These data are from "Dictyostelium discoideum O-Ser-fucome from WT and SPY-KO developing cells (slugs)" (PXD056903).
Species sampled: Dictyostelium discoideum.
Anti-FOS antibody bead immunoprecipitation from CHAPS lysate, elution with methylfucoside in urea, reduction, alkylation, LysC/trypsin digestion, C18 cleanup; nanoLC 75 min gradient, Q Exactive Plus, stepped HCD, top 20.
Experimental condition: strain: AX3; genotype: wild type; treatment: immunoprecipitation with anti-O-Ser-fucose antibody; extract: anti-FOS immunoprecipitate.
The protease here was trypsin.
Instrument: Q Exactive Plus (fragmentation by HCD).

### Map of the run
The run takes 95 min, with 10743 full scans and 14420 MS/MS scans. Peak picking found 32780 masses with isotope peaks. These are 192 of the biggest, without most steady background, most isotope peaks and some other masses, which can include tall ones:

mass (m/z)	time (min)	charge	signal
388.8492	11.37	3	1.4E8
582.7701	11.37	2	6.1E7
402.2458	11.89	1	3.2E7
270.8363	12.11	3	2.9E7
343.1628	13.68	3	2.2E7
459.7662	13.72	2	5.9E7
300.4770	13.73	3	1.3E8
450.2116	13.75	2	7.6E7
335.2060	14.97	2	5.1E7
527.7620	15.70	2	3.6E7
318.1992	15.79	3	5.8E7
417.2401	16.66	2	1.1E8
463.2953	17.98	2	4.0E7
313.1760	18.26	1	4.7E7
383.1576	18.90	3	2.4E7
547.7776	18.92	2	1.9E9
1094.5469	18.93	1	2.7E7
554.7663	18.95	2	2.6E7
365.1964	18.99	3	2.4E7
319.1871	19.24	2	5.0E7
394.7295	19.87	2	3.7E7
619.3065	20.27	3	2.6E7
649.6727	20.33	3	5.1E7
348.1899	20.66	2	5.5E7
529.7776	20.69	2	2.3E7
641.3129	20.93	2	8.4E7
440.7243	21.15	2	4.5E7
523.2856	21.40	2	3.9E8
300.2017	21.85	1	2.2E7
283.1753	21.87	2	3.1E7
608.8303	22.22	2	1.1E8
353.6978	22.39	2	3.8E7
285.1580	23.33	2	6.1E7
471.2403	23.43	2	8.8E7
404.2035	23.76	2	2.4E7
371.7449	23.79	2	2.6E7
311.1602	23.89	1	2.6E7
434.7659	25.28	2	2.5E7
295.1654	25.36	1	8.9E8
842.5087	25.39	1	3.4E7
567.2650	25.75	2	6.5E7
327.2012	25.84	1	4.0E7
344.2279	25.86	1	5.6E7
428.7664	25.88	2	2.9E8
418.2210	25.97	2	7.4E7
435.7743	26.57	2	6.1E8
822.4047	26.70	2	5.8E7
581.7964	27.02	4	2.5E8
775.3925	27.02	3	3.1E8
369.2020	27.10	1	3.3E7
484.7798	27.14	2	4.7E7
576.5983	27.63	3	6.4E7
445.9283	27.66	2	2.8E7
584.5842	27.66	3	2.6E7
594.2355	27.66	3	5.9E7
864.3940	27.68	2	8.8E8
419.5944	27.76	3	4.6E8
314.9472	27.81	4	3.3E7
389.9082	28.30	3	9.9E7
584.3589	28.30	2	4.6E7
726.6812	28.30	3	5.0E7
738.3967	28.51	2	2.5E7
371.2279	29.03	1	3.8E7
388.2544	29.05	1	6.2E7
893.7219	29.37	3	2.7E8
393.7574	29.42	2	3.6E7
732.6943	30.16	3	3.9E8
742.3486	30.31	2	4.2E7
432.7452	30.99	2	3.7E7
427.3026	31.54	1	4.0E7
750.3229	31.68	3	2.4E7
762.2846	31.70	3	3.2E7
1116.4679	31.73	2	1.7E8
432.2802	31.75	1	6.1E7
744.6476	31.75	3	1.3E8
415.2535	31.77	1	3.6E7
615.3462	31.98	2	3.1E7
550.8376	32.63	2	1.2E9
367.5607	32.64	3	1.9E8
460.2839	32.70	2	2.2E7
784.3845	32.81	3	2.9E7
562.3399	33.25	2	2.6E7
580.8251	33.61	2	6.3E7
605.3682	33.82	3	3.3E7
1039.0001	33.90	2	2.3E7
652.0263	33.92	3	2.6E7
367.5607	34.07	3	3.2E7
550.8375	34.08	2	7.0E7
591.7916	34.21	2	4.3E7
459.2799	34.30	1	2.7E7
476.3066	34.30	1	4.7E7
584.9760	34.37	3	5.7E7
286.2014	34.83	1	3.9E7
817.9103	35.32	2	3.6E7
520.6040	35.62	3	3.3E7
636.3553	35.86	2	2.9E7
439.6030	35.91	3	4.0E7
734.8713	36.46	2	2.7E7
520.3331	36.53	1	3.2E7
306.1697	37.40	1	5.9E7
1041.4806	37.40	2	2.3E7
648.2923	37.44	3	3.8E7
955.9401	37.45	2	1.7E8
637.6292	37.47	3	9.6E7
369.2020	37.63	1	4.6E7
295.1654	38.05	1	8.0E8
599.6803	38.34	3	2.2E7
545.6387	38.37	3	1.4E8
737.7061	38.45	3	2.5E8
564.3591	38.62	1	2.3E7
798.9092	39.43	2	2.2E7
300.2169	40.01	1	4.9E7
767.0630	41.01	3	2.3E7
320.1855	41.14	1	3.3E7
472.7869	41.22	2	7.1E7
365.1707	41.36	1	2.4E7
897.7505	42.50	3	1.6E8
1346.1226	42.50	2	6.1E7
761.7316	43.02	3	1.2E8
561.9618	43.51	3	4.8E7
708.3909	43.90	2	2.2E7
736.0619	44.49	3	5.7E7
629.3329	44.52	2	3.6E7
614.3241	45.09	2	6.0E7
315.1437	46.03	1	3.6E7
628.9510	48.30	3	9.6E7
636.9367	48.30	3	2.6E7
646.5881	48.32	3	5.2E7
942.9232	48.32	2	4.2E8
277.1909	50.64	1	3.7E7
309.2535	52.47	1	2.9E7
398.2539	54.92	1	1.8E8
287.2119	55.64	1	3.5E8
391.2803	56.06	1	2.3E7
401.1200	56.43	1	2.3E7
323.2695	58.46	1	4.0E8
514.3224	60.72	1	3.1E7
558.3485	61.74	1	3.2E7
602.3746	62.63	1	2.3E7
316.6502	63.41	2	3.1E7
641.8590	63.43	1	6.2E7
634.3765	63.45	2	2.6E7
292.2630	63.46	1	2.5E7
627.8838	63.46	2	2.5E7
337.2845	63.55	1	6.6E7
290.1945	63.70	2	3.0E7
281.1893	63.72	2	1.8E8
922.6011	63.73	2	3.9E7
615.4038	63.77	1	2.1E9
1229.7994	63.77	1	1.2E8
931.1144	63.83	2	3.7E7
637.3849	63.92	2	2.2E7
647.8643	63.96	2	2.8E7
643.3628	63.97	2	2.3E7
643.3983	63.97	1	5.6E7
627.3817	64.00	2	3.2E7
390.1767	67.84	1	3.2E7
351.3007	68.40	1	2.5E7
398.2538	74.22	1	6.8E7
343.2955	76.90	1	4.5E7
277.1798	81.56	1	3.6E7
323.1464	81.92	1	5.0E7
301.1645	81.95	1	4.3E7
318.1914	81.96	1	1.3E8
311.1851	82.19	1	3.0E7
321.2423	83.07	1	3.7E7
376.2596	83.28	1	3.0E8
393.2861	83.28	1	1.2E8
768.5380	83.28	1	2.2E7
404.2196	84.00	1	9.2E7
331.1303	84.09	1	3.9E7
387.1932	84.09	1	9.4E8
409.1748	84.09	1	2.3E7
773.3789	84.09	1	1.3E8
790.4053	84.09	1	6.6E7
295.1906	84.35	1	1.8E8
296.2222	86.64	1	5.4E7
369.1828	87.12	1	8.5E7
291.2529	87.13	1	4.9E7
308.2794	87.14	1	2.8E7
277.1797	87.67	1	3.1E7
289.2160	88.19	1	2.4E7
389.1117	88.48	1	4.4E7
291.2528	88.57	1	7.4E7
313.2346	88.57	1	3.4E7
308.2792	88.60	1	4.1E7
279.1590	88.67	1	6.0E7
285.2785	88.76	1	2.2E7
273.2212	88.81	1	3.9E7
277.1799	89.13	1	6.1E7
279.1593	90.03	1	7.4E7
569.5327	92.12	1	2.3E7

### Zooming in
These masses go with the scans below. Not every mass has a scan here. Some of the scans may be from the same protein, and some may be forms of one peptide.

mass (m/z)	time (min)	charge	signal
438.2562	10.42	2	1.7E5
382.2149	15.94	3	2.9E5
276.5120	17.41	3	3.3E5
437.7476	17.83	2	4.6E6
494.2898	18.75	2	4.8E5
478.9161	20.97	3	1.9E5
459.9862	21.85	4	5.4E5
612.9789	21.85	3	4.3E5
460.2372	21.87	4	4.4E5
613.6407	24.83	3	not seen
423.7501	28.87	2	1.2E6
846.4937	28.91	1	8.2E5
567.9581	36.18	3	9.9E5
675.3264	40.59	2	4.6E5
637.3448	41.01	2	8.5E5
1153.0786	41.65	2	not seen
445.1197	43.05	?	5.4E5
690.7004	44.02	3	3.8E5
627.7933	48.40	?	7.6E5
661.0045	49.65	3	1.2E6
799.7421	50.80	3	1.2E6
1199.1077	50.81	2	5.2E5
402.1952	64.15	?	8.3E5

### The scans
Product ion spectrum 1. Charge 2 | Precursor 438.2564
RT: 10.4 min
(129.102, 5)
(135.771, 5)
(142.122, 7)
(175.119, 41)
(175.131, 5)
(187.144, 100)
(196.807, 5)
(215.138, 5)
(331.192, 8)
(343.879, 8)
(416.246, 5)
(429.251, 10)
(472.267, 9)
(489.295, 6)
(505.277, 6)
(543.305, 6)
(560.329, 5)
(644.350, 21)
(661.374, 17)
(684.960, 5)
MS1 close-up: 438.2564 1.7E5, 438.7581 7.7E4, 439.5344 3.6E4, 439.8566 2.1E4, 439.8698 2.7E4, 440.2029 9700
Annotation: 175.12 is y(1), 187.14 is a(2), 215.14 is b(2), 331.19 is y(6) 2+, 429.25 is precursor-H2O 2+, 472.27 is y(4)-NH3, 489.30 is y(4), 543.31 is y(5)-NH3, 560.33 is y(5), 644.35 is y(6)-NH3, 661.37 is y(6)
Rank 1: TITATGRR
Assignment confidence: 0.80
Runners-up: none of these (0.20)
Source protein: Small ribosomal subunit protein eS19 (rps19, Q54X51), if the peptide is right

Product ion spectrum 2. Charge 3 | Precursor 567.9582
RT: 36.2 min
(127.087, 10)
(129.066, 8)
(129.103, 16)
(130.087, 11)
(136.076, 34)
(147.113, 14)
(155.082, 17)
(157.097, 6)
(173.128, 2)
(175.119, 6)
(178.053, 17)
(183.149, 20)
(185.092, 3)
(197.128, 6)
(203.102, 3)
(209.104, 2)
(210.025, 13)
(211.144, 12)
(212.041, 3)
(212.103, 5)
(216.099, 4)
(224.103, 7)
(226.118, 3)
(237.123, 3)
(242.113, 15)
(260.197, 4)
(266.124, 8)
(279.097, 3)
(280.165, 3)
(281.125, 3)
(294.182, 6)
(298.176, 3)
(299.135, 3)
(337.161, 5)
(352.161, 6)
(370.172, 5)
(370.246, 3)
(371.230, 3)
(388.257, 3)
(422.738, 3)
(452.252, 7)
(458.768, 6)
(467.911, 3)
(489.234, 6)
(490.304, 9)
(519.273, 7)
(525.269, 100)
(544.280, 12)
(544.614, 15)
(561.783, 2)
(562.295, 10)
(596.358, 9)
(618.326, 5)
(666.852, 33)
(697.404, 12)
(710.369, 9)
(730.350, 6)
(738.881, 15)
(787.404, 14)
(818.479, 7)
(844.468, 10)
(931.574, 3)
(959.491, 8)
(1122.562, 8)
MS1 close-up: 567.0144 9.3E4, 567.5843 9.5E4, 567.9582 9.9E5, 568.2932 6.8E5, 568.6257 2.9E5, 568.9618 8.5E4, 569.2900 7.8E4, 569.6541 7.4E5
Annotation: 129.07 is b(2), 129.10 is y(1)-H2O, 130.09 is y(1)-NH3, 136.08 is imm(Y), 147.11 is y(1), 212.10 is internal-GPG, 224.10 is internal-PGS-H2O, 226.12 is b(3), 242.11 is internal-PGS, 260.20 is y(2), 280.17 is internal-SPL-H2O, 298.18 is internal-SPL, 299.14 is internal-GPGS, 337.16 is internal-AHQ, 352.16 is b(5)-H2O, 370.17 is b(5), 370.25 is y(3)-H2O, 371.23 is y(3)-NH3, 388.26 is y(3), 422.74 is y(7) 2+, 452.25 is internal-PGSPL, 489.23 is internal-PLYD, 525.27 is y(14) 3+, 544.28 is y(15) 3+, 544.61 is y(15) 3+ 13C, 561.78 is y(9) 2+, 562.30 is b(7)-H2O, 596.36 is y(5), 618.33 is y(10) 2+, 666.85 is y(11) 2+, 697.40 is y(6), 710.37 is y(12) 2+, 738.88 is y(13) 2+, 787.40 is y(14) 2+, 844.47 is y(7), 959.49 is y(8), 1122.56 is y(9)
Rank 1: AGPGSPLYDFTAHQLK
Assignment confidence: 0.99
Source protein: Uncharacterized protein (DDB_G0293126, Q54C69)

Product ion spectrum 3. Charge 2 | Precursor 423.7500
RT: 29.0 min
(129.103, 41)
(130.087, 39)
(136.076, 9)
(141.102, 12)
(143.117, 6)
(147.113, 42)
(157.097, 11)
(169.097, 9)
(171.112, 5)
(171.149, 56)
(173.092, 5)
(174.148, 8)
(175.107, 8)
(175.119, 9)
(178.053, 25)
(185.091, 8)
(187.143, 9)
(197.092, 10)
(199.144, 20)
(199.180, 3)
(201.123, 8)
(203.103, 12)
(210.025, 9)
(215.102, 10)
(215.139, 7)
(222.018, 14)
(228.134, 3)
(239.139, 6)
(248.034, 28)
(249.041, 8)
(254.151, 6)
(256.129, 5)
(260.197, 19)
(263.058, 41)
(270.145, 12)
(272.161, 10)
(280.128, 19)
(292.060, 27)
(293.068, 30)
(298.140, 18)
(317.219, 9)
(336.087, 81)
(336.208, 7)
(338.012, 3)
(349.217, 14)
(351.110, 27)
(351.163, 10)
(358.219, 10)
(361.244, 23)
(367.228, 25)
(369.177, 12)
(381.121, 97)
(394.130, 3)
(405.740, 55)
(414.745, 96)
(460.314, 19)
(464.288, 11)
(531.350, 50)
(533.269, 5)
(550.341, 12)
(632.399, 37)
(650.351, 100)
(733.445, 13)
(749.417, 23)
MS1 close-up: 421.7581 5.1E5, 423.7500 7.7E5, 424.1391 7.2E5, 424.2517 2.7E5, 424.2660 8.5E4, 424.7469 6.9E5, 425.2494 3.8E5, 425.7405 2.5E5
Annotation: 129.10 is y(1)-H2O, 130.09 is y(1)-NH3, 147.11 is y(1), 197.09 is b(2)-H2O, 215.10 is b(2), 254.15 is internal-TAV-H2O, 260.20 is y(2), 272.16 is internal-TAV, 298.14 is b(3)-H2O, 358.22 is y(7)-H2O 2+, 361.24 is y(3), 367.23 is y(7) 2+, 369.18 is b(4)-H2O, 414.75 is precursor-H2O 2+, 460.31 is y(4), 531.35 is y(5), 632.40 is y(6), 733.45 is y(7)
Rank 1: [Acetyl]-ATTAVTLK
Assignment confidence: 0.99
Source protein: Small ribosomal subunit protein eS19 (rps19, Q54X51)
Probably mixed in: VVGEFGLK (2+, m/z 424.75): 199.14 is b(2), 317.22 is y(3), 464.29 is y(4), 650.35 is y(6), 749.42 is y(7)

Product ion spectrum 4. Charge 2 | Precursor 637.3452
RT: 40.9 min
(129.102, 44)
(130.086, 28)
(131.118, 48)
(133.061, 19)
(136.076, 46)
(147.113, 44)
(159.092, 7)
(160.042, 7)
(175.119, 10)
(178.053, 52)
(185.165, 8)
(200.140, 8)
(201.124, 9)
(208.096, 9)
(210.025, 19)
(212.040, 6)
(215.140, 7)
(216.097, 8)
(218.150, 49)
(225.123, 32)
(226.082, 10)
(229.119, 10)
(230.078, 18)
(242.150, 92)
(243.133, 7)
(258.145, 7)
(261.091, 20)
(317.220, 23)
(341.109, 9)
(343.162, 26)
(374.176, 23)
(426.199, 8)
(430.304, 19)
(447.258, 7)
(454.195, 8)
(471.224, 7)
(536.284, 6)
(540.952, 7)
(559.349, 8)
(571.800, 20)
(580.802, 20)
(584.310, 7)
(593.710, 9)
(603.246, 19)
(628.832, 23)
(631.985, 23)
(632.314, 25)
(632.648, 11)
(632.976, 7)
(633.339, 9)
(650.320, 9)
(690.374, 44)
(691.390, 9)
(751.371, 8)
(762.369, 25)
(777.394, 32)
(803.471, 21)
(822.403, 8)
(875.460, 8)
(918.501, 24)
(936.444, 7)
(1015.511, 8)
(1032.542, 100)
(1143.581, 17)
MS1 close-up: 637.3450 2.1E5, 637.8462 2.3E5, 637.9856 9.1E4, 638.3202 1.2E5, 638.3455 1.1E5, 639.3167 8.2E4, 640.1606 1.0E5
Annotation: 129.10 is y(1)-H2O, 130.09 is y(1)-NH3, 147.11 is y(1), 200.14 is y(2)-H2O, 201.12 is y(2)-NH3, 215.14 is internal-EL-CO, 218.15 is y(2), 225.12 is b(2)-NH3, 229.12 is internal-DL, 230.08 is internal-ND, 242.15 is b(2), 243.13 is internal-EL, 261.09 is internal-ME, 317.22 is y(3), 343.16 is internal-NDL, 374.18 is internal-LME, 430.30 is y(4), 454.20 is b(4)-NH3, 471.22 is b(4), 559.35 is y(5), 571.80 is y(10)-H2O 2+, 580.80 is y(10) 2+, 584.31 is b(5), 628.83 is precursor-NH3 2+, 803.47 is y(7), 918.50 is y(8), 1015.51 is y(9)-NH3, 1032.54 is y(9), 1143.58 is y(10)-NH3
Rank 1: IQNDLMELVAK
Assignment confidence: 0.99
Source protein: Uncharacterized protein (DDB_G0293126, Q54C69)

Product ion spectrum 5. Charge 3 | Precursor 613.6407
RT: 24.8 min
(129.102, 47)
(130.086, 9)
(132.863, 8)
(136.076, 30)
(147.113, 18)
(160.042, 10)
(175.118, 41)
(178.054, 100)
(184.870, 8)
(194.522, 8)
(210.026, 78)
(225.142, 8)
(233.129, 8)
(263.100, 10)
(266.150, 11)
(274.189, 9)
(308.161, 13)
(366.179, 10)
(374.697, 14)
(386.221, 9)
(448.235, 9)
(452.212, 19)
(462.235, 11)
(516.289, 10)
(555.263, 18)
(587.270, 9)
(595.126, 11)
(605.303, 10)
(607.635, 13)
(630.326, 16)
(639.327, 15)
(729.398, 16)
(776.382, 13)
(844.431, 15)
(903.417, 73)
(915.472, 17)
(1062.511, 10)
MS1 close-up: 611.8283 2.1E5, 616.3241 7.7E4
Annotation: 175.12 is y(1), 462.24 is b(8) 2+, 516.29 is y(5), 555.26 is b(10) 2+, 607.64 is precursor-NH3 3+, 630.33 is y(6), 639.33 is b(6), 729.40 is y(7), 776.38 is b(7), 844.43 is y(8), 915.47 is y(9), 1062.51 is y(10)
Rank 1: N[Deamidated]GVRPNHFADVNGGNIR with an M+1 precursor
Assignment confidence: 0.70
Runners-up: NGVRPN[Deamidated]HFADVNGGNIR with an M+1 precursor (0.20)
Source protein: Small ribosomal subunit protein eS19 (rps19, Q54X51)

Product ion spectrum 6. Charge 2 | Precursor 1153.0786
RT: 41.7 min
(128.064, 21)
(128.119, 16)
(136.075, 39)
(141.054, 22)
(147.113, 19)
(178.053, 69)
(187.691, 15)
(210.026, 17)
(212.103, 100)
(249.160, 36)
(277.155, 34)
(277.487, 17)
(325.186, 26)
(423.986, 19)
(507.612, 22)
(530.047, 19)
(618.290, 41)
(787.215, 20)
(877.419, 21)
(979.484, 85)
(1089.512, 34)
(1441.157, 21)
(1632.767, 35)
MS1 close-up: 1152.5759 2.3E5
Annotation: 136.08 is imm(Y), 147.11 is y(1), 249.16 is a(2), 277.16 is b(2), 325.19 is internal-PNL, 618.29 is y(5), 1089.51 is y(9), 1632.77 is y(15)
Rank 1: YLAPNLGSAQSITQELNNNEK with an M+1 precursor
Assignment confidence: 0.85
Runners-up: none of these (0.15)
Source protein: Uncharacterized protein (DDB_G0293126, Q54C69)

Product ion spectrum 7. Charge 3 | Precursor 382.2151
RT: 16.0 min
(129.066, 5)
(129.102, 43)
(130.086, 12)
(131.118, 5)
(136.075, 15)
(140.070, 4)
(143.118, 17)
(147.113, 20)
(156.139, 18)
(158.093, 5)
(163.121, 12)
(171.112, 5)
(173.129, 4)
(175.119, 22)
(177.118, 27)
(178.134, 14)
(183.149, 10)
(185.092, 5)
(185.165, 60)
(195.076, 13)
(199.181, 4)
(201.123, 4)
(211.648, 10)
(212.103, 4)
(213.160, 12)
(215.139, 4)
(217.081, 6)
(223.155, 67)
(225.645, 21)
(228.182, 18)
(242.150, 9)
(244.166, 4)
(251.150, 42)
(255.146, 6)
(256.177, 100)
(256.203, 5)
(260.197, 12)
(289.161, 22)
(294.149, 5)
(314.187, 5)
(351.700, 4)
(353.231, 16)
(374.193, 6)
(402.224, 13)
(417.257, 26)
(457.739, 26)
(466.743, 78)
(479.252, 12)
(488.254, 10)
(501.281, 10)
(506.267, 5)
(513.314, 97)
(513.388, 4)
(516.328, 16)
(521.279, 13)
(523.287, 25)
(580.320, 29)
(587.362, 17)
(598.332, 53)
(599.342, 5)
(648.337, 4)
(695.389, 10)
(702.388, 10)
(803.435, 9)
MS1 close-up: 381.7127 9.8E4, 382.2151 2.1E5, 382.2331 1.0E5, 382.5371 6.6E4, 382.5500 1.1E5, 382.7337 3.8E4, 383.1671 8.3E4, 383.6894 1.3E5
Annotation: 158.09 is y(1)-NH3, 175.12 is y(1), 185.17 is a(2), 213.16 is b(2), 289.16 is y(3), 351.70 is y(7) 2+, 402.22 is y(8) 2+, 417.26 is y(4), 457.74 is y(9)-H2O 2+, 466.74 is y(9) 2+, 516.33 is y(5), 523.29 is y(10) 2+, 587.36 is y(6), 702.39 is y(7), 803.44 is y(8)
Rank 1: VIETDAVKGGR
Assignment confidence: 0.99
Source protein: Small ribosomal subunit protein eS19 (rps19, Q54X51)

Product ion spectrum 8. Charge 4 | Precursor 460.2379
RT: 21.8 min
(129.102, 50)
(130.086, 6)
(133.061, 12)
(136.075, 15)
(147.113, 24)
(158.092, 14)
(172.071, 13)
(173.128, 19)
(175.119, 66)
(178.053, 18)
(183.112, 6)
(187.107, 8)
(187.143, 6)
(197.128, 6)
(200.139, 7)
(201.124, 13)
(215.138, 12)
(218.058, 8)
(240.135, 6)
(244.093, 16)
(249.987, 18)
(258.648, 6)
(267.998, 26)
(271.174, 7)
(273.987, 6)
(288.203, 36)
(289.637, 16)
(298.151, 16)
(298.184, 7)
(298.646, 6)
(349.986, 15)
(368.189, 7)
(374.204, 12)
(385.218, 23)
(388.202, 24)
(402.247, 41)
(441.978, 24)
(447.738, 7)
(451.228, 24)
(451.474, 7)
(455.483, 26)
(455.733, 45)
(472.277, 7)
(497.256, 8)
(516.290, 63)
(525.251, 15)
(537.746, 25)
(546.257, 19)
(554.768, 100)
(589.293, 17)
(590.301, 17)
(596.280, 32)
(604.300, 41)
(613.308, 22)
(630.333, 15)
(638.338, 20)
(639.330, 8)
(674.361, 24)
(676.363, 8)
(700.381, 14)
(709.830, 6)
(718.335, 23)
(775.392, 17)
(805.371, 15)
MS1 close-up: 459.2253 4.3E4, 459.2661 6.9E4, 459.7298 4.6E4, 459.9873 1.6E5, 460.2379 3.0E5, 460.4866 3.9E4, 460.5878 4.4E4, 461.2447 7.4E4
Annotation: 158.09 is y(1)-NH3, 172.07 is b(2), 175.12 is y(1), 258.65 is y(5) 2+, 271.17 is y(2)-NH3, 288.20 is y(2), 385.22 is y(3)-NH3, 388.20 is b(7) 2+, 402.25 is y(3), 455.48 is precursor-H2O 4+, 455.73 is precursor-NH3 4+, 497.26 is b(9) 2+, 516.29 is y(5), 546.26 is b(10)-NH3 2+, 554.77 is b(10) 2+, 604.30 is b(11) 2+, 613.31 is y(6)-NH3, 630.33 is y(6), 638.34 is b(6), 709.83 is b(14)-NH3 2+, 775.39 is b(7)
Rank 1: NGVRPNHFADVNGGNIR with an M+1 precursor
Assignment confidence: 0.99
Source protein: Small ribosomal subunit protein eS19 (rps19, Q54X51)

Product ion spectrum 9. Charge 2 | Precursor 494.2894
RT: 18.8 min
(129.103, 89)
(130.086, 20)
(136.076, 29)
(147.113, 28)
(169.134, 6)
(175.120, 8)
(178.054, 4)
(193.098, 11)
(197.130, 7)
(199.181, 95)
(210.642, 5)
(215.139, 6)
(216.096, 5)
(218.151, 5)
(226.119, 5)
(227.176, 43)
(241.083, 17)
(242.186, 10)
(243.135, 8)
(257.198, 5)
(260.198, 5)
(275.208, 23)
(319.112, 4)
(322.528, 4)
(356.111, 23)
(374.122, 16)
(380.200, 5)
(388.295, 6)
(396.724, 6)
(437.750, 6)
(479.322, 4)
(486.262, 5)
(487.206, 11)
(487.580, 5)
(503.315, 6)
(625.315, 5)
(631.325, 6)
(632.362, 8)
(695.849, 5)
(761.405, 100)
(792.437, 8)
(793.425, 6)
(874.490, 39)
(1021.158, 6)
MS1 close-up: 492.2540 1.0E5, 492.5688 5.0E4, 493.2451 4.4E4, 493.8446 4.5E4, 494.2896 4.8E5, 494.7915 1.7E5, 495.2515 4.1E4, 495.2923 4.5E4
Annotation: 129.10 is y(1)-H2O, 130.09 is y(1)-NH3, 147.11 is y(1), 199.18 is a(2), 215.14 is internal-LE-CO, 227.18 is b(2), 242.19 is internal-IK, 243.14 is internal-LE, 257.20 is y(2)-H2O, 275.21 is y(2), 356.11 is internal-EED-H2O, 374.12 is internal-EED, 388.30 is y(3), 437.75 is y(7) 2+, 487.21 is internal-LEED, 503.32 is y(4), 632.36 is y(5), 761.41 is y(6), 874.49 is y(7)
Rank 1: ILEEDIKK
Assignment confidence: 0.99
Source protein: 26S proteasome regulatory subunit 7 (psmC2, Q86JA1)

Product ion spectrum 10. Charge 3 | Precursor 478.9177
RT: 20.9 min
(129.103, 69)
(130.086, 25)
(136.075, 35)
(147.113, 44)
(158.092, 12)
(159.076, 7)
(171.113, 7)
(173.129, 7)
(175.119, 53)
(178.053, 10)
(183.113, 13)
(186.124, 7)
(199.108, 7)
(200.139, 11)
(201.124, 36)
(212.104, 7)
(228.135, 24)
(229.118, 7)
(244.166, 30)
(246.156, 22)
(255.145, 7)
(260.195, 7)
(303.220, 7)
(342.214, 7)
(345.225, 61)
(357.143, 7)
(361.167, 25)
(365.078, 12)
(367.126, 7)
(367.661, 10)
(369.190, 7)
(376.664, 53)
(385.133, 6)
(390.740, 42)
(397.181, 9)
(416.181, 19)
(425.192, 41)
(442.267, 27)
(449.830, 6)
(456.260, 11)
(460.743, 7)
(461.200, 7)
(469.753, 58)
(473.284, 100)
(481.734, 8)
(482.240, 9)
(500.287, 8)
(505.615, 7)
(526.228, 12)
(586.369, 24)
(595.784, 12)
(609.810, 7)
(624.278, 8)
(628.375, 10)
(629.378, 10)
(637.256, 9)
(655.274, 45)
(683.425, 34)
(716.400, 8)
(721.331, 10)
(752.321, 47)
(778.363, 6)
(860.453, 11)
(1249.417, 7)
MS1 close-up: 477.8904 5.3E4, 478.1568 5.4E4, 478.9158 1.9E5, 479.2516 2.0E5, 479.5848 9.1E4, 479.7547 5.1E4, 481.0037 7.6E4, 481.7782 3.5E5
Annotation: 158.09 is y(1)-NH3, 159.08 is internal-SA, 171.11 is internal-VA, 175.12 is y(1), 200.14 is internal-QV-CO, 228.14 is internal-QV, 246.16 is y(2), 342.21 is y(6) 2+, 345.23 is y(3), 367.66 is b(7)-H2O 2+, 369.19 is a(4), 376.66 is b(7) 2+, 390.74 is y(7) 2+, 397.18 is b(4), 416.18 is b(8)-H2O 2+, 425.19 is b(8) 2+, 456.26 is y(4)-NH3, 473.28 is y(4), 481.73 is b(9) 2+, 482.24 is b(9) 2+ 13C, 526.23 is b(5), 586.37 is y(5), 637.26 is b(6)-H2O, 655.27 is b(6), 683.43 is y(6), 752.32 is b(7)
Rank 1: TSAHEEPPLQVAR
Assignment confidence: 0.99
Source protein: 26S proteasome regulatory subunit 7 (psmC2, Q86JA1)

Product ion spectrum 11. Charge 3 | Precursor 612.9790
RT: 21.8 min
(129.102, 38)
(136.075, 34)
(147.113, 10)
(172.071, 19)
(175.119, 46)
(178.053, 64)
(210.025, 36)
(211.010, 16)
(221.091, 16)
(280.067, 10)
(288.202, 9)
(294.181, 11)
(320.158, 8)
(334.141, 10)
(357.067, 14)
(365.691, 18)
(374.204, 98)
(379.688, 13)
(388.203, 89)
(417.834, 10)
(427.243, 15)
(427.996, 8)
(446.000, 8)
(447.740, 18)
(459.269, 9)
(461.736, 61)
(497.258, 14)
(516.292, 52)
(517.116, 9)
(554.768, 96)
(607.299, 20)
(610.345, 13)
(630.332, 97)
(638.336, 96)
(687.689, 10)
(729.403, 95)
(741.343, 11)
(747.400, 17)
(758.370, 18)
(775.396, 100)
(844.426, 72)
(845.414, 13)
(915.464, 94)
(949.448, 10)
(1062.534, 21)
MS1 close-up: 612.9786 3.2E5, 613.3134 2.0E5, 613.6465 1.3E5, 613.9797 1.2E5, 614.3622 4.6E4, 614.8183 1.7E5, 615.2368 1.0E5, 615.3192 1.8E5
Annotation: 172.07 is b(2), 175.12 is y(1), 288.20 is y(2), 334.14 is internal-FAD, 379.69 is b(7)-NH3 2+, 388.20 is b(7) 2+, 427.24 is b(4), 459.27 is y(4), 461.74 is b(8) 2+, 497.26 is b(9) 2+, 516.29 is y(5), 554.77 is b(10) 2+, 607.30 is precursor-NH3 3+, 610.35 is a(6), 630.33 is y(6), 638.34 is b(6), 729.40 is y(7), 747.40 is a(7), 758.37 is b(7)-NH3, 775.40 is b(7), 844.43 is y(8), 915.46 is y(9), 1062.53 is y(10)
Rank 1: NGVRPNHFADVNGGNIR
Assignment confidence: 0.99
Source protein: Small ribosomal subunit protein eS19 (rps19, Q54X51)

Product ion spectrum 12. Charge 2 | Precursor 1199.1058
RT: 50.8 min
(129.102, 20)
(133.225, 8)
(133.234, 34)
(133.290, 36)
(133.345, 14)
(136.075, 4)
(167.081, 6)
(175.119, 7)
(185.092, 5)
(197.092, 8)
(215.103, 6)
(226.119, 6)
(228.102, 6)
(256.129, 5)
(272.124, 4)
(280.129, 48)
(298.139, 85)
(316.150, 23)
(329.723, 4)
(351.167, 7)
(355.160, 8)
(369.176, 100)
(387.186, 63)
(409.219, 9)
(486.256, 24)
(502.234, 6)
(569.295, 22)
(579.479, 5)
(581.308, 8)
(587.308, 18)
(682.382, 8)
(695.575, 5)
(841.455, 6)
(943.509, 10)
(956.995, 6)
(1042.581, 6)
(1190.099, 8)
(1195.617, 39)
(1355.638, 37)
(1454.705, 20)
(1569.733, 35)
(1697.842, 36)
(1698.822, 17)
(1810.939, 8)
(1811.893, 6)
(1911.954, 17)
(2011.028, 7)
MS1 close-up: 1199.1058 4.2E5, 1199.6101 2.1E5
Against scan 3, the neutral mass is about 1550.71 Da heavier. Shared peaks include that scan's b(2). Moved by the same mass: scan 3's y(1) to 1697.84 (y(14) here), y(2) to 1810.94 (y(15) here), y(3) to 1911.95 (y(16) here), y(4) to 2011.03 (y(17) here).
Annotation: 136.08 is imm(Y), 175.12 is y(1), 197.09 is b(2)-H2O, 215.10 is b(2), 226.12 is internal-PQ, 298.14 is b(3)-H2O, 316.15 is b(3), 355.16 is internal-PQE, 369.18 is b(4)-H2O, 387.19 is b(4), 409.22 is y(3), 486.26 is b(5), 569.30 is b(6)-H2O, 581.31 is y(5), 587.31 is b(6), 682.38 is b(7)-H2O, 841.46 is y(7), 943.51 is b(9), 1042.58 is b(10), 1190.10 is precursor-H2O 2+, 1195.62 is y(10), 1355.64 is y(11), 1454.71 is y(12), 1569.73 is y(13), 1697.84 is y(14), 1810.94 is y(15), 1911.95 is y(16), 2011.03 is y(17)
Rank 1: [Acetyl]-ATTAVTLKDVC[Carbamidomethyl]PQEFIATYAR
Assignment confidence: 0.99
Source protein: Small ribosomal subunit protein eS19 (rps19, Q54X51)

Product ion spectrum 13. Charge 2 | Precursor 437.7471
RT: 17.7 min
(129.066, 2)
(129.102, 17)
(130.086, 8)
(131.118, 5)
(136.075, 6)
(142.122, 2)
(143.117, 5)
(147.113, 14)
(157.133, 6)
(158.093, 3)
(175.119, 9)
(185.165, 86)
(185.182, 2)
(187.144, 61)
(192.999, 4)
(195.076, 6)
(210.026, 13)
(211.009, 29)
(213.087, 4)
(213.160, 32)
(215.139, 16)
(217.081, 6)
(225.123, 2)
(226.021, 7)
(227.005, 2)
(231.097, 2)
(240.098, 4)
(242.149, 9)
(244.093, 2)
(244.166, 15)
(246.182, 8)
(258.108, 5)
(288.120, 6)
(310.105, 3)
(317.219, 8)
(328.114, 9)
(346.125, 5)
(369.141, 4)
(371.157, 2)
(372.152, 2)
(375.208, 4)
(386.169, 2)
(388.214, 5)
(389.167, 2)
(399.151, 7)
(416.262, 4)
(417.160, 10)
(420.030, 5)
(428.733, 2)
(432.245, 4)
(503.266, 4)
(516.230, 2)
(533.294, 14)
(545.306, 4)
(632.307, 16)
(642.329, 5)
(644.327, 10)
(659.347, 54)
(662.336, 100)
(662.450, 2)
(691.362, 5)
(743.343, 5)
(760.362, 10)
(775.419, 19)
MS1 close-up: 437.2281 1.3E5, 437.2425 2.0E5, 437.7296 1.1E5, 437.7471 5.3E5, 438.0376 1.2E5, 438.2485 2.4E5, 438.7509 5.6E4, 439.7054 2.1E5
Against scan 7, the neutral mass is about 270.14 Da lighter. Shared peaks include scan 7's b(2). Moved by the same mass: scan 7's y(4) to 147.11 (y(1) here), y(5) to 246.18 (y(2) here), y(6) to 317.22 (y(3) here), y(7) to 432.25 (y(4) here), y(8) to 533.29 (y(5) here).
Annotation: 129.10 is y(1)-H2O, 130.09 is y(1)-NH3, 147.11 is y(1), 185.17 is a(2), 213.09 is internal-ET-H2O, 213.16 is b(2), 217.08 is internal-TD, 231.10 is internal-ET, 246.18 is y(2), 288.12 is internal-TDA, 317.22 is y(3), 328.11 is internal-ETD-H2O, 346.13 is internal-ETD, 388.21 is y(7) 2+, 417.16 is internal-ETDA, 432.25 is y(4), 533.29 is y(5), 644.33 is y(6)-H2O, 662.34 is y(6), 775.42 is y(7)
Rank 1: VIETDAVK
Assignment confidence: 0.99
Source protein: Small ribosomal subunit protein eS19 (rps19, Q54X51)

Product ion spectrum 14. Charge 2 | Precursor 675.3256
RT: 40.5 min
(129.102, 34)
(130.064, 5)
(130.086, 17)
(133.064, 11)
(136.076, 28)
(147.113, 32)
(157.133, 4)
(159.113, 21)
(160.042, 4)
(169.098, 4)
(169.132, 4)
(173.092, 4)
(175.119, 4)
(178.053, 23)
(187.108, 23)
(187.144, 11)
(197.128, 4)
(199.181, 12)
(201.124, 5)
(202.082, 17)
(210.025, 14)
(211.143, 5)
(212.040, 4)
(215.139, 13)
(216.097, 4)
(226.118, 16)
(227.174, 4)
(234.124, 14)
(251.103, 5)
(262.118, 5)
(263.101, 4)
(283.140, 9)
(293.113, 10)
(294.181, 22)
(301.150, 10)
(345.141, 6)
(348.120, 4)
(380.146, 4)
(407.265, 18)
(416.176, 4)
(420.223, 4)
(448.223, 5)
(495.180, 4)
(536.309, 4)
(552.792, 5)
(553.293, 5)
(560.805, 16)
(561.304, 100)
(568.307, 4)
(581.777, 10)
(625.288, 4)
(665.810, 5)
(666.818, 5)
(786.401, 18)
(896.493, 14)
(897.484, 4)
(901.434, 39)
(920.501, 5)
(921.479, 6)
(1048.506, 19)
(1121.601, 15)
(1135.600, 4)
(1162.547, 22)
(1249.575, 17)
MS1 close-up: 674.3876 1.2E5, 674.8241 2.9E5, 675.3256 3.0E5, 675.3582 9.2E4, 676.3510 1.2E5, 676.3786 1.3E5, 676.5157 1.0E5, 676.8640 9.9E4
Annotation: 129.10 is y(1)-H2O, 130.09 is y(1)-NH3, 136.08 is imm(Y), 147.11 is y(1), 159.11 is a(2), 169.10 is b(2)-H2O, 187.11 is b(2), 202.08 is internal-SN, 234.12 is internal-NF-CO, 251.10 is internal-SY, 262.12 is internal-NF, 263.10 is internal-FD, 283.14 is b(3)-H2O, 293.11 is internal-YE, 294.18 is y(2), 301.15 is b(3), 380.15 is internal-SYE, 407.27 is y(3), 420.22 is a(4), 448.22 is b(4), 536.31 is y(4), 581.78 is y(9) 2+, 625.29 is y(10) 2+, 665.81 is precursor-H2O 2+, 786.40 is y(6), 901.43 is y(7), 1048.51 is y(8), 1162.55 is y(9), 1249.58 is y(10)
Rank 1: VSNFDSYELFK with an M+1 precursor
Assignment confidence: 0.99
Source protein: Uncharacterized protein (DDB_G0293126, Q54C69)

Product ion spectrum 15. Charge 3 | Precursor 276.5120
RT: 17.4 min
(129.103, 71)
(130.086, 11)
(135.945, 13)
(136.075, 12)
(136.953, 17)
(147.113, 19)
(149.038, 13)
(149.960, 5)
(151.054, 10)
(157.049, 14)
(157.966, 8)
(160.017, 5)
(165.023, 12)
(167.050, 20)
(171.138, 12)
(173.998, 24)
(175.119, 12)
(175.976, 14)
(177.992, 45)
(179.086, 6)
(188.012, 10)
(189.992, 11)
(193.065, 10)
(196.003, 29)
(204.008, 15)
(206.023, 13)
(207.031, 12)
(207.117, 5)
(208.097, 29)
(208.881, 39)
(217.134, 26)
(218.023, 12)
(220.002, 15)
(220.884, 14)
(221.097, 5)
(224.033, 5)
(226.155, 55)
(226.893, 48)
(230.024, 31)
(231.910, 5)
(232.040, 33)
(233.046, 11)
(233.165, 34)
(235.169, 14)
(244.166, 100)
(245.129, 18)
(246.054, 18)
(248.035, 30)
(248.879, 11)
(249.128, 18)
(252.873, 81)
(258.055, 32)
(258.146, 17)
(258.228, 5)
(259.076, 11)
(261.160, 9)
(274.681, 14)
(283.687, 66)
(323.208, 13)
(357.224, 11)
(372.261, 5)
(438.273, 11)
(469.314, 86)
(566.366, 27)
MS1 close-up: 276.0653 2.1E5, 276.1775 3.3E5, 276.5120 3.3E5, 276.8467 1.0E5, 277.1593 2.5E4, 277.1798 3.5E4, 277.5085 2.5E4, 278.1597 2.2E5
Annotation: 129.10 is y(1)-H2O, 130.09 is y(1)-NH3, 147.11 is y(1), 226.16 is y(2)-H2O, 233.17 is a(2), 244.17 is y(2), 261.16 is b(2), 283.69 is y(5) 2+, 323.21 is internal-PPK, 372.26 is y(3), 469.31 is y(4), 566.37 is y(5)
Rank 1: FLPPKPK with an M+1 precursor
Assignment confidence: 0.99
Source protein: Uncharacterized membrane protein DDB_G0293934 (DDB_G0293934, Q54B29)

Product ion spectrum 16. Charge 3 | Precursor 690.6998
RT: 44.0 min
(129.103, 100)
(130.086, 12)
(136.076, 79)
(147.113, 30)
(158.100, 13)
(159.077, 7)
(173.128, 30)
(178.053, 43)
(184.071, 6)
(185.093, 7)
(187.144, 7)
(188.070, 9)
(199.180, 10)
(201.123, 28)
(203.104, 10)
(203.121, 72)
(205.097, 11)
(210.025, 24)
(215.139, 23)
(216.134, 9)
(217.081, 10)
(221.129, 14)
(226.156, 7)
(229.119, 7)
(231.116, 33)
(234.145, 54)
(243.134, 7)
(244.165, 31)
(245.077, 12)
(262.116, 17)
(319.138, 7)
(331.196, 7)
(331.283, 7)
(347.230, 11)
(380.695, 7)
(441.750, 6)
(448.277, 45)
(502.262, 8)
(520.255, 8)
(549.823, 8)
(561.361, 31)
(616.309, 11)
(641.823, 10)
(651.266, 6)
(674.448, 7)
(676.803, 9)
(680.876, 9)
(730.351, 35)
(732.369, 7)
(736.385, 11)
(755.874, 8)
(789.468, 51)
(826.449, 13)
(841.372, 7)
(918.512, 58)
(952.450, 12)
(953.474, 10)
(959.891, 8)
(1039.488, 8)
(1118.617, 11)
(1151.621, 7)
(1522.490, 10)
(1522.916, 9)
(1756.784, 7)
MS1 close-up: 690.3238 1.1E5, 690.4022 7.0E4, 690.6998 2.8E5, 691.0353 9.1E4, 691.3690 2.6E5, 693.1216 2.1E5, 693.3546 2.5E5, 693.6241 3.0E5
Annotation: 129.10 is y(1)-H2O, 130.09 is y(1)-NH3, 136.08 is imm(Y), 147.11 is y(1), 216.13 is y(2)-H2O, 234.15 is y(2), 347.23 is y(3), 448.28 is y(4), 520.26 is b(9) 2+, 561.36 is y(5), 674.45 is y(6), 732.37 is y(13) 2+, 736.39 is b(6), 789.47 is y(7), 918.51 is y(8), 952.45 is b(8), 953.47 is b(17)-H2O 2+, 1039.49 is b(9), 1118.62 is y(10)
Rank 1: IKYTTESESLEDLLTISK
Assignment confidence: 0.99
Source protein: Uncharacterized protein (DDB_G0293126, Q54C69)

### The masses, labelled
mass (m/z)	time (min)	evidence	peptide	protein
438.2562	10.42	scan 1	TITATGRR (uncertain)	rps19, if the peptide is right
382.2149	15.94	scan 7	VIETDAVKGGR	rps19
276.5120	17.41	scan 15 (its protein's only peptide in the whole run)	FLPPKPK with an M+1 precursor	DDB_G0293934 (rests on one peptide)
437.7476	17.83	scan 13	VIETDAVK	rps19
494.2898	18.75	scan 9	ILEEDIKK	psmC2
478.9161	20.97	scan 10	TSAHEEPPLQVAR	psmC2
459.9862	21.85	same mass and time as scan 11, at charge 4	NGVRPNHFADVNGGNIR	rps19
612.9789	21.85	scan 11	NGVRPNHFADVNGGNIR	rps19
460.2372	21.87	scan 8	NGVRPNHFADVNGGNIR with an M+1 precursor	rps19
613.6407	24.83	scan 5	N[Deamidated]GVRPNHFADVNGGNIR with an M+1 precursor (uncertain)	rps19
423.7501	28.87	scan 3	[Acetyl]-ATTAVTLK	rps19
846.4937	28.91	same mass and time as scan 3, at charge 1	[Acetyl]-ATTAVTLK	rps19
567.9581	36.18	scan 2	AGPGSPLYDFTAHQLK	Uncharacterized protein (Q54C69)
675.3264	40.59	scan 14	VSNFDSYELFK with an M+1 precursor	Uncharacterized protein (Q54C69)
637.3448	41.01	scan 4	IQNDLMELVAK	Uncharacterized protein (Q54C69)
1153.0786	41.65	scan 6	YLAPNLGSAQSITQELNNNEK with an M+1 precursor	Uncharacterized protein (Q54C69)
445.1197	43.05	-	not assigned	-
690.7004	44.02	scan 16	IKYTTESESLEDLLTISK	Uncharacterized protein (Q54C69)
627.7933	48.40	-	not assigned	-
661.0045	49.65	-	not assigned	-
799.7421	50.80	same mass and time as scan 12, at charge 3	[Acetyl]-ATTAVTLKDVC[Carbamidomethyl]PQEFIATYAR	rps19
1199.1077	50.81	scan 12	[Acetyl]-ATTAVTLKDVC[Carbamidomethyl]PQEFIATYAR	rps19
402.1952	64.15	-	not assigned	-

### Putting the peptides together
- Scans 2, 4, 6, 14 and 16: 5 peptides of Uncharacterized protein (DDB_G0293126, Q54C69). These scans cover residues 40-50, 78-127 and 163-178 of its 219 residues.
- Scans 3, 5, 7, 8, 11, 12 and 13: 5 peptides of Small ribosomal subunit protein eS19 (rps19, Q54X51). These scans cover residues 2-22, 87-103 and 114-124 of its 148 residues. Scan 1 may belong here too.
- Scans 9 and 10: 2 peptides of 26S proteasome regulatory subunit 7 (psmC2, Q86JA1). These scans cover residues 42-49 and 80-92 of its 428 residues.